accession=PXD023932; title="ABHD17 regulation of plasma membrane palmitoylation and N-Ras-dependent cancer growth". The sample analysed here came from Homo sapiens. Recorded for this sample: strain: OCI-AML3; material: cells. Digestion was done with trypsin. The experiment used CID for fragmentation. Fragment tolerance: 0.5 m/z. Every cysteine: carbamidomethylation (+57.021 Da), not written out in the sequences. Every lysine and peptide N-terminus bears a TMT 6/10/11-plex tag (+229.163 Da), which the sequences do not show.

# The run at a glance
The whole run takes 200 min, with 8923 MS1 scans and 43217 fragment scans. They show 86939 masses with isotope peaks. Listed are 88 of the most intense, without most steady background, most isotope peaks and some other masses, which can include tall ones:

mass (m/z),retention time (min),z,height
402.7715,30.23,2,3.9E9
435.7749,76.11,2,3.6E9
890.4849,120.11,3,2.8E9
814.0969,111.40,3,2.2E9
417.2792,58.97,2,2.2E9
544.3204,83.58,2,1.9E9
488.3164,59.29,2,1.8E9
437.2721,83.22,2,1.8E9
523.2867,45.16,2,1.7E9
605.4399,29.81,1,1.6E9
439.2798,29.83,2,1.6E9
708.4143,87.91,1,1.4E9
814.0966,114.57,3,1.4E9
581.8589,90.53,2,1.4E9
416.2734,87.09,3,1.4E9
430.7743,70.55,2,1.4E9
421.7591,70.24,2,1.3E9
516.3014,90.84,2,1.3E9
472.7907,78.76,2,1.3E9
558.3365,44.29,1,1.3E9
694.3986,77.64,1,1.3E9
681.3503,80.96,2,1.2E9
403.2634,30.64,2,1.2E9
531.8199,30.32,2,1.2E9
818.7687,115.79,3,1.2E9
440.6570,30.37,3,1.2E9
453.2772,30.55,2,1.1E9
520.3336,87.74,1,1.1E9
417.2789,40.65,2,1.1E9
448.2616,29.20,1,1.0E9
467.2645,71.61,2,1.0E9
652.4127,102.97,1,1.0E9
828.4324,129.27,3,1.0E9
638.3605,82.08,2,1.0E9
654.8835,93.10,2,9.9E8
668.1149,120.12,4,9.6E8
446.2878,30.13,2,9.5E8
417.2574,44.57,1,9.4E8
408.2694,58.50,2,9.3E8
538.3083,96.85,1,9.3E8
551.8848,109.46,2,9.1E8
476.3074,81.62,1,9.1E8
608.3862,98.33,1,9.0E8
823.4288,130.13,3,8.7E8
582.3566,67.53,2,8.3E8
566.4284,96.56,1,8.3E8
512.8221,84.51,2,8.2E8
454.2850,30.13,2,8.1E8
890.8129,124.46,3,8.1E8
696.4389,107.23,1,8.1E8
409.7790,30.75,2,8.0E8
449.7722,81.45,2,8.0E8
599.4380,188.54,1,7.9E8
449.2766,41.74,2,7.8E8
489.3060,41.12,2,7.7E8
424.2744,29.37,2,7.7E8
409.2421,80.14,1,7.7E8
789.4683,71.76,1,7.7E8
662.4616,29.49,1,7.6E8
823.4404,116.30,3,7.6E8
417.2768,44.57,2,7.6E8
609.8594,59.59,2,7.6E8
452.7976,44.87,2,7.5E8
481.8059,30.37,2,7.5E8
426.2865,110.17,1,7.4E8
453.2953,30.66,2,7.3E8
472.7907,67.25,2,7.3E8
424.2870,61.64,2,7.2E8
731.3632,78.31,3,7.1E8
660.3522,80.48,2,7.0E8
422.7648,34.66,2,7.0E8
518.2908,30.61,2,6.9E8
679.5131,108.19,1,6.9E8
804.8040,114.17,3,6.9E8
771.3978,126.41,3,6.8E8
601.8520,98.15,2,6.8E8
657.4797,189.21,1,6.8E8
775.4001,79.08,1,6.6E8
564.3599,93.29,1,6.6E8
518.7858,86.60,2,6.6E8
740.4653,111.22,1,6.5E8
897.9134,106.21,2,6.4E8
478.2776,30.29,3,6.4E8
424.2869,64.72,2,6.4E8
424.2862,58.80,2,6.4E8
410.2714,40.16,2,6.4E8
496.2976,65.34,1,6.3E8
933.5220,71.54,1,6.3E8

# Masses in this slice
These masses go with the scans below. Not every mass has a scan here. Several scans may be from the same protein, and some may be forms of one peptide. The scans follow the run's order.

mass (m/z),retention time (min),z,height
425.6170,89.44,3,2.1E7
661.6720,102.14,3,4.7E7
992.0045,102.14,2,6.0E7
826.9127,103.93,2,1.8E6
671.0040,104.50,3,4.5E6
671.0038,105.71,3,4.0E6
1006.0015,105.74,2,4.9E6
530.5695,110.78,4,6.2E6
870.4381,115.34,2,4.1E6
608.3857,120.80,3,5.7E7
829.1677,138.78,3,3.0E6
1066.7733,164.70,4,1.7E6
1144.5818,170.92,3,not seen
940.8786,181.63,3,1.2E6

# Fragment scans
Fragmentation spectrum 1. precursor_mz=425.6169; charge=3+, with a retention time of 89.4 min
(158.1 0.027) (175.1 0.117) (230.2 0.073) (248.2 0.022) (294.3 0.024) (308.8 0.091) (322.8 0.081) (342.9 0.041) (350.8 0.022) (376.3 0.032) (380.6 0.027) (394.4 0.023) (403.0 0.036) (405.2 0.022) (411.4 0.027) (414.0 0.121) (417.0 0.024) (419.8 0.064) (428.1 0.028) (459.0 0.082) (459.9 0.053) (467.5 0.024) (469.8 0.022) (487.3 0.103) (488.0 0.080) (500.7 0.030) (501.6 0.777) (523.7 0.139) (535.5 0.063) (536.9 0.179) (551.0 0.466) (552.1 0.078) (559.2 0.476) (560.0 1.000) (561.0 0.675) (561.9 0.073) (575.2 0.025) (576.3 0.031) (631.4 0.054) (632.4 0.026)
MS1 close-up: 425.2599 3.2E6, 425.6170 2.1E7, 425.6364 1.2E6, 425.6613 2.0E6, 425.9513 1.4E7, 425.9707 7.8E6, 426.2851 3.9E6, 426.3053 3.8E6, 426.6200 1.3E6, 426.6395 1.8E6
Call: GKPLFVR (30%)
From: Putative cytochrome b-c1 complex subunit Rieske-like protein 1 (UQCRFS1P1, P0C7P4) (or a close relative), if the peptide is right
Fragment assignments: b5++ = 501.6, b6++ = 551.0, y1 = 175.1, b2++ = 322.8, y5 = 631.4, y5 isotope = 632.4

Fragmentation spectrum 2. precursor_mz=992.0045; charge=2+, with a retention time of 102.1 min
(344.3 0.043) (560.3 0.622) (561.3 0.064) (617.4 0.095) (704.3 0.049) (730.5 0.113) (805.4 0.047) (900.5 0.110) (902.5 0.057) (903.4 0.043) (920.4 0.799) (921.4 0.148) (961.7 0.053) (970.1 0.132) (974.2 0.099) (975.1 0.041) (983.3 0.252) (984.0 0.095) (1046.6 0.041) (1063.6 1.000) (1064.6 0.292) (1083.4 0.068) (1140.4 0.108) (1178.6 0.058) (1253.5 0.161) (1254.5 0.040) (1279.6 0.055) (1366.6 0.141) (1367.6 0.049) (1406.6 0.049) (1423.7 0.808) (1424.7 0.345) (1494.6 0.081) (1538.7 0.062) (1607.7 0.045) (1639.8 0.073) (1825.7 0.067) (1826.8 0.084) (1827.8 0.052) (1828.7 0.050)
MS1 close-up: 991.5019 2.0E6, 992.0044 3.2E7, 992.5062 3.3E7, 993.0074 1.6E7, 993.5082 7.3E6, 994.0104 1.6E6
Call: NTDGSTDYGILQINSR (99%)
From: Lysozyme C (LYZ, P00698, Gallus gallus), a common contaminant
Fragment assignments: y9 = 1063.6, y13 = 1423.7, b7 = 920.4, b3 = 560.3, y13 isotope = 1424.7, y9 isotope = 1064.6, p-H2O++ = 983.3, b10 = 1253.5, b7 isotope = 921.4, y12 or b11 = 1366.6, y6 = 730.5, y8 = 900.5, b9 = 1140.4, p-NH3++ = 984.0, y5 or b4 = 617.4, b12 = 1494.6, y15 = 1639.8, b8 = 1083.4, b3 isotope = 561.3, y14 = 1538.7, y10 = 1178.6, b7-H2O = 902.5, y11 = 1279.6, y13-NH3 = 1406.6, b5 = 704.3, b6 = 805.4, b13 = 1607.7, b1 = 344.3, y9-NH3 = 1046.6, b10 isotope = 1254.5

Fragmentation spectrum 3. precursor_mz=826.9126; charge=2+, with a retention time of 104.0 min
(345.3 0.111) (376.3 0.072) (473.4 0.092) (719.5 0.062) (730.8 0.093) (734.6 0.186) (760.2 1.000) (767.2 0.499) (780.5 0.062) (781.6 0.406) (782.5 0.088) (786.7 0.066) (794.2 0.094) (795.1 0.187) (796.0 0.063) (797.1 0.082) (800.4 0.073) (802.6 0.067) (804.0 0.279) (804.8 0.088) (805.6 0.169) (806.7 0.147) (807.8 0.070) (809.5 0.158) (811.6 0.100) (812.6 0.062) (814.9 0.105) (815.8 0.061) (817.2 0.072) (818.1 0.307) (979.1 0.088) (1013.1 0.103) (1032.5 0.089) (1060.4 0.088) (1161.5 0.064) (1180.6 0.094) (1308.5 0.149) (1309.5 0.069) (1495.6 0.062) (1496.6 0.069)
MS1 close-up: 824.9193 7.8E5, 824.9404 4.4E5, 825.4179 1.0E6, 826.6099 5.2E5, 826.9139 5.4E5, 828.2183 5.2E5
Call: DFT[+27.9949]PVCTTELGR (35%)
From: Peroxiredoxin-6 (PRDX6, P30041), if the peptide is right
Fragment assignments: p-H2O++ = 818.1, y11 or b9 = 1308.5, y3 or b1 = 345.3, y9 = 1032.5, b7-H2O = 1060.4, b5-NH3 = 800.4, b5 = 817.2

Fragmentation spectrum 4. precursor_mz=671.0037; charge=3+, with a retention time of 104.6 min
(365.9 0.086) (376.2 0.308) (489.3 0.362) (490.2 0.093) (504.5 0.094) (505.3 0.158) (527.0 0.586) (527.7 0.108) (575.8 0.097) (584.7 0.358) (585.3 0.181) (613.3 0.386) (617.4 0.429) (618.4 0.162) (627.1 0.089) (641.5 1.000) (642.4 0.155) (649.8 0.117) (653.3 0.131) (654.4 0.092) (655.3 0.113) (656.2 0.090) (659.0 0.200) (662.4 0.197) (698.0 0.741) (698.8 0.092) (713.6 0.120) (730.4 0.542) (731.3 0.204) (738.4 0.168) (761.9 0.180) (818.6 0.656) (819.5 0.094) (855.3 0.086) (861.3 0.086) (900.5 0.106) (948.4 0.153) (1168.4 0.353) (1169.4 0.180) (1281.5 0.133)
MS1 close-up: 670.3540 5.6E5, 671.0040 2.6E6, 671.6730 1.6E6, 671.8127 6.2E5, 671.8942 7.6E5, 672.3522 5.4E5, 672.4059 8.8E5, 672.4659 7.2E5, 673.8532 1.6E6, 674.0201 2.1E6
Call: NT[+27.9949]DGSTDYGILQINSR (25%) or NTDGST[+27.9949]DYGILQINSR (5%)
The fragments leave the site open.
From: Lysozyme C (LYZ, P00698, Gallus gallus), a common contaminant, if the peptide is right
Fragment assignments, assuming the first: b10++ = 641.5, b11++ = 698.0, b13++ = 818.6, y6 = 730.4, y5 = 617.4, y4 = 489.3, b9++ = 584.7, b9 = 1168.4, y3 = 376.2, y6 isotope = 731.3, b9 isotope = 1169.4, b12++ = 761.9, y5 isotope = 618.4, b7 = 948.4, b10 = 1281.5, y8 = 900.5, b9-H2O++ = 575.8, y4 isotope = 490.2, y6++ = 365.9

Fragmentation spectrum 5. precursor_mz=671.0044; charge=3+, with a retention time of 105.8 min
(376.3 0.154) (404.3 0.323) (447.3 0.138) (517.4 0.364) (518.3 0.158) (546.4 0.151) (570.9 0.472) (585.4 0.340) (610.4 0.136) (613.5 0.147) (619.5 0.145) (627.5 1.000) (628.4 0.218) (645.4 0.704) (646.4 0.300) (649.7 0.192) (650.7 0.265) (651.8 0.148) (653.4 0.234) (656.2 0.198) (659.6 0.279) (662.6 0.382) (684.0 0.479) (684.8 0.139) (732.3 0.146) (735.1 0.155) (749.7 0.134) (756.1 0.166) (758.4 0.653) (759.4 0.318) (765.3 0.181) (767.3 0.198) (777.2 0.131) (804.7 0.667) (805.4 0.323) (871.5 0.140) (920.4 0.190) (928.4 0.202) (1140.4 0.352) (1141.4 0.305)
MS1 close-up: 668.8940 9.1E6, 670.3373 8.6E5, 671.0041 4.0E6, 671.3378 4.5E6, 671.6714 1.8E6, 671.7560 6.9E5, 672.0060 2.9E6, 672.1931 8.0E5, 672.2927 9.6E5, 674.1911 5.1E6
Relative to scan 2, the neutral mass is about 28.00 Da heavier. The peaks in common include that scan's b7 and b9. Moved by the same mass: that scan's y6 to 758.4, y8 to 928.4.
Call: NTDGSTDYGILQINS[+27.9949]R (85%)
From: Lysozyme C (LYZ, P00698, Gallus gallus), a common contaminant
Fragment assignments: b10++ = 627.5, y5 = 645.4, b13++ = 804.7, y6 = 758.4, b11++ = 684.0, b9++ = 570.9, y4 = 517.4, b9 = 1140.4, y3 = 404.3, y6 isotope = 759.4, b9 isotope = 1141.4, y5 isotope = 646.4, y8 = 928.4, b7 = 920.4, y4 isotope = 518.3, y9++ = 546.4, y7 = 871.5

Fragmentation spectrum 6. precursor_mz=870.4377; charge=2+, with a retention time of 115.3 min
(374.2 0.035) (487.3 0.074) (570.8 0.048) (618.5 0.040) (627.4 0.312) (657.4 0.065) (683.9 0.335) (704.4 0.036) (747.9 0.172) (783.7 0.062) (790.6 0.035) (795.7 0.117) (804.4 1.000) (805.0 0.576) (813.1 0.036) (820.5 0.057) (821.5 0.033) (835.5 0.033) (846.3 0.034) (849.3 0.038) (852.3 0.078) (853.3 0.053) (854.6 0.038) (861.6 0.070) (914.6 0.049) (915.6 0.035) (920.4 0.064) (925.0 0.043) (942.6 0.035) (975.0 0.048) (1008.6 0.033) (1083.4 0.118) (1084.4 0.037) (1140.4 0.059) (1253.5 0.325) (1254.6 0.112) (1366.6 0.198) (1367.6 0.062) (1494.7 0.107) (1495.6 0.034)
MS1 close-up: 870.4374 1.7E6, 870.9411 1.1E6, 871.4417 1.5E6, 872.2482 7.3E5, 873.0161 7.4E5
Against scan 2, the neutral mass is about 243.13 Da lighter. The peaks in common include scan 2's b5, b7, b8, b9, b10 and b12. Shifted by that mass: scan 2's y6 to 487.3 (y4 here), y8 to 657.4 (y6 here), y9 to 820.5 (y7 here).
Call: NTDGSTDYGILQIN (99%)
From: Lysozyme C (LYZ, P00698, Gallus gallus), a common contaminant
Fragment assignments: b10 = 1253.5, b11 = 1366.6, b8 = 1083.4, b10 isotope = 1254.6, b12 = 1494.7, y4 = 487.3, p-H2O++ = 861.6, y6 = 657.4, b7 = 920.4, b11 isotope = 1367.6, b9 = 1140.4, y7 = 820.5, b8 isotope = 1084.4, b5 = 704.4, y3 = 374.2, b12 isotope = 1495.6, y7 isotope = 821.5

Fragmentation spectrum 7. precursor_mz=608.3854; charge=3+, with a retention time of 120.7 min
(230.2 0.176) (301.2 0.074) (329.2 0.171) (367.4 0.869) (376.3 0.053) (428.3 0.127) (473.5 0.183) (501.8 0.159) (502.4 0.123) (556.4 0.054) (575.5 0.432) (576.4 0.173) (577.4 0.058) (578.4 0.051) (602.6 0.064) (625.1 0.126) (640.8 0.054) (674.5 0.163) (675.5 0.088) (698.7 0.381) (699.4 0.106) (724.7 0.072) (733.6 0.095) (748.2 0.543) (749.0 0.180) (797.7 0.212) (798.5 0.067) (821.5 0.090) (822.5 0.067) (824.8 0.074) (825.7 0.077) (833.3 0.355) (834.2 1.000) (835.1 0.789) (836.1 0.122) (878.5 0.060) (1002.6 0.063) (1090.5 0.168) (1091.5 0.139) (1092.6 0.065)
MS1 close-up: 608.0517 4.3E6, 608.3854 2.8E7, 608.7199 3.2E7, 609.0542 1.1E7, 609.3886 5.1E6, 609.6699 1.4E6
Call: VVFVFGPDKK (99%)
From: Peroxiredoxin-6 (PRDX6, P30041)
Fragment assignments: y2++ = 367.4, y9++ = 748.2, y6++ or b3 = 575.5, y8++ = 698.7, y4++ = 473.5, b1 = 329.2, b8 = 1090.5, b4 = 674.5, y5++ = 501.8, b8 isotope = 1091.5, b2 = 428.3, y7++ = 625.1, y2 = 733.6, b5 = 821.5, b4 isotope = 675.5, a1 = 301.2, b9++ = 724.7, p-H2O+++ = 602.6, y5 = 1002.6, b6 = 878.5, y1 = 376.3

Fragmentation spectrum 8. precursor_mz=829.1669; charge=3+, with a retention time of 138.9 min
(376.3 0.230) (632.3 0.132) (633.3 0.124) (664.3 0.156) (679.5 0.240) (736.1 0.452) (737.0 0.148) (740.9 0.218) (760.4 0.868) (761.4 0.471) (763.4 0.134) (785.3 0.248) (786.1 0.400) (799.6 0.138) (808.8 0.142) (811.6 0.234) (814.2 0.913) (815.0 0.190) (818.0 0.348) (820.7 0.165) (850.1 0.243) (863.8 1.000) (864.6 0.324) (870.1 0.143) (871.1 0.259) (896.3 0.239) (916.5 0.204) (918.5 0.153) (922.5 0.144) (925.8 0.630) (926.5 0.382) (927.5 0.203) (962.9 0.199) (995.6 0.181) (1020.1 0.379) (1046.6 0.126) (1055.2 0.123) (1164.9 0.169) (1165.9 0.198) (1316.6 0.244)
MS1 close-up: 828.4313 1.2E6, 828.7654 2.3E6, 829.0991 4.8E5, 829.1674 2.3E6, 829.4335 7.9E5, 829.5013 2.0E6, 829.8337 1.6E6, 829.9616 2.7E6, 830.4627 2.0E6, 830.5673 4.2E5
Call: SWETKPGLLVGVPGMVK (90%)
From: Glutathione hydrolase 7 (GGT7, Q9UJ14)
Fragment assignments: b12++ = 863.8, b11++ = 814.2, y5 = 760.4, y5 isotope = 761.4, b9++ = 736.1, b10++ = 785.3, b8++ = 679.5, y1 = 376.3, y7 = 916.5, b3 = 632.3, b16-H2O++ = 1046.6

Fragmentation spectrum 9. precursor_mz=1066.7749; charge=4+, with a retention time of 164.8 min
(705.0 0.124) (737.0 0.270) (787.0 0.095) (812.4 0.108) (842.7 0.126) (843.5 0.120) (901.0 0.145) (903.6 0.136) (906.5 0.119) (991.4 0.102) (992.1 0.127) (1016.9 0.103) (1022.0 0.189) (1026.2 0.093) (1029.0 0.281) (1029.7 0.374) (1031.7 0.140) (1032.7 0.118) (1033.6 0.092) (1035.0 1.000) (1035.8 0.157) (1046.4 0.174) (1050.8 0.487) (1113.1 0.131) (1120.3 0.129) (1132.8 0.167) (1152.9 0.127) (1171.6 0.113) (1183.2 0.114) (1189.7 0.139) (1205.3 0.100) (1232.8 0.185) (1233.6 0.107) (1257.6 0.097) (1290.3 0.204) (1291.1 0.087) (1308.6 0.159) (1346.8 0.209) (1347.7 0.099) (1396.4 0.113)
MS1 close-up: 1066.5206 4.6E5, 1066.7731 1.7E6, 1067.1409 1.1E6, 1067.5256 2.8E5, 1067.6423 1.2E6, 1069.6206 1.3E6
Call: DLGM[+15.9949]MIHEQGDVIDSIEANVENAEVHVQQANQQLSR with an M+1 precursor (50%) or DLGMM[+15.9949]IHEQGDVIDSIEANVENAEVHVQQANQQLSR with an M+1 precursor (35%)
The fragments leave the site open.
From: Syntaxin-7 (STX7, O15400)
Fragment assignments, assuming the first: b11++ = 737.0, y24++ = 1346.8, y23++ = 1290.3, y22++ = 1232.8, y20++ = 1132.8, y11 = 1308.6, b6 = 906.5, y10 = 1171.6, y25++ = 1396.4

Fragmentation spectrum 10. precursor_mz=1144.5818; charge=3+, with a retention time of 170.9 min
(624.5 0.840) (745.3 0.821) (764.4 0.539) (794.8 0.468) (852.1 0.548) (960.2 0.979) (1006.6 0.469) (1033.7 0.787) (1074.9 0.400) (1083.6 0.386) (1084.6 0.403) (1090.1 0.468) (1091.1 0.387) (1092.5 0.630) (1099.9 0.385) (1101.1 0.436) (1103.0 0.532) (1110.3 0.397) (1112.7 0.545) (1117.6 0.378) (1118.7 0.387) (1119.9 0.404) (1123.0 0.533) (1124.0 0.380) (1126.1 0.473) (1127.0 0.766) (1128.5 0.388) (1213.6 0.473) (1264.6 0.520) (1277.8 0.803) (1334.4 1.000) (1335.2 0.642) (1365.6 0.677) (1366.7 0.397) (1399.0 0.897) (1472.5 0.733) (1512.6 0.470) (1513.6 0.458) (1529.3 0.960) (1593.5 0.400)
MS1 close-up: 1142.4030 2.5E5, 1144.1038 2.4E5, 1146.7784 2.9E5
Call: LHPDLQSNLLQVDSEFTEEEIEFLEAR with an M+1 precursor (95%)
From: Glutathione hydrolase 7 (GGT7, Q9UJ14)
Fragment assignments: b21++ = 1334.4, b15++ = 960.2, b22++ = 1399.0, b9++ = 624.5, b20++ = 1277.8, b16++ = 1033.7, b23++ = 1472.5, y11 = 1365.6, y18++ = 1092.5, b13++ = 852.1, y6 = 764.4, y10 = 1264.6, y12 = 1512.6, y8 = 1006.6, y12 isotope = 1513.6, b25++ = 1593.5, y11 isotope = 1366.7, b8-NH3 or y9-H2O = 1117.6

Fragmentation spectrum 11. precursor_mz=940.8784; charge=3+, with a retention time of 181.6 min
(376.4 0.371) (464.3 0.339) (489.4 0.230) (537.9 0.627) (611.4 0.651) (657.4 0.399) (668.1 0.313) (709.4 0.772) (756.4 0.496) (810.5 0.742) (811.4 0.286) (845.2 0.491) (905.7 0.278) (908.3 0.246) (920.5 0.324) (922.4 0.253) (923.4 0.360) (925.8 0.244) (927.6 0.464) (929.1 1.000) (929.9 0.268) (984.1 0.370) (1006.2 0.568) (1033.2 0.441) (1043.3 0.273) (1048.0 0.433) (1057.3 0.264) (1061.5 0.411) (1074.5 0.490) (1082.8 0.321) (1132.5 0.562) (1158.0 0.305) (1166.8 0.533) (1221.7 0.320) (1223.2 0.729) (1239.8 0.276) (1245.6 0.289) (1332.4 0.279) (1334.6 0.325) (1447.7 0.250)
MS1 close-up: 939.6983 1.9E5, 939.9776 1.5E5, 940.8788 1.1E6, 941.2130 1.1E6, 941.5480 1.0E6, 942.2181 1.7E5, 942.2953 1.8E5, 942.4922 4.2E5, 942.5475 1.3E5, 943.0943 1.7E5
Call: LAATAVGGGFFLLQLANHTGYIK (99%)
From: FUN14 domain-containing protein 2 (FUNDC2, Q9BWH2)
Fragment assignments: y4 = 709.4, y5 = 810.5, b22++ = 1223.2, b11++ = 611.4, b18++ = 1006.2, y8 = 1132.5, b21++ = 1166.8, b6 = 756.4, b15++ = 845.2, b10 = 1074.5, b9 = 927.6, y17++ = 1033.2, y7 = 1061.5, b5 = 657.4, y1 = 376.4, b12 = 1334.6, y18++ = 1082.8, b11 = 1221.7, b12++ = 668.1, y9 = 1245.6, y5 isotope = 811.4, y22++ = 1239.8, b13 = 1447.7, y2 = 489.4

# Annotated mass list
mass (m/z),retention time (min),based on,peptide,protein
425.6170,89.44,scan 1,GKPLFVR (only a guess),"UQCRFS1P1 (or a close relative), if the peptide is right"
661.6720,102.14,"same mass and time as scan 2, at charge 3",NTDGSTDYGILQINSR,"LYZ of Gallus gallus, a contaminant"
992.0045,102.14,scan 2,NTDGSTDYGILQINSR,"LYZ of Gallus gallus, a contaminant"
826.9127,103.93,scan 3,DFT[+27.9949]PVCTTELGR (only a guess),"PRDX6, if the peptide is right"
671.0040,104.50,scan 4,NT[+27.9949]DGSTDYGILQINSR (only a guess),"LYZ of Gallus gallus, a contaminant, if the peptide is right"
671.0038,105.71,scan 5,NTDGSTDYGILQINS[+27.9949]R,"LYZ of Gallus gallus, a contaminant"
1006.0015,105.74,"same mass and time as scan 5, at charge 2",NTDGSTDYGILQINS[+27.9949]R,"LYZ of Gallus gallus, a contaminant"
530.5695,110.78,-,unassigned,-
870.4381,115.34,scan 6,NTDGSTDYGILQIN,"LYZ of Gallus gallus, a contaminant"
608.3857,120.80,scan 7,VVFVFGPDKK,PRDX6
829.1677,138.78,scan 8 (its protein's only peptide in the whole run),SWETKPGLLVGVPGMVK,GGT7 (rests on one peptide)
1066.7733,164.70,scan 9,DLGM[+15.9949]MIHEQGDVIDSIEANVENAEVHVQQANQQLSR with an M+1 precursor (site uncertain),STX7
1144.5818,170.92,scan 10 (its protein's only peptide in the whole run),LHPDLQSNLLQVDSEFTEEEIEFLEAR with an M+1 precursor,GGT7 (rests on one peptide)
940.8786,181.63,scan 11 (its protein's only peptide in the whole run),LAATAVGGGFFLLQLANHTGYIK,FUNDC2 (rests on one peptide)

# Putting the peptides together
- Scans 2, 5 and 6: 2 peptides of Lysozyme C (LYZ, P00698, Gallus gallus), a common contaminant. These scans cover residues 64-79 of its 147 residues. Scan 4 may belong here too.
- Scans 8 and 10: 2 peptides of Glutathione hydrolase 7 (GGT7, Q9UJ14). These scans cover residues 221-237 and 596-622 of its 662 residues.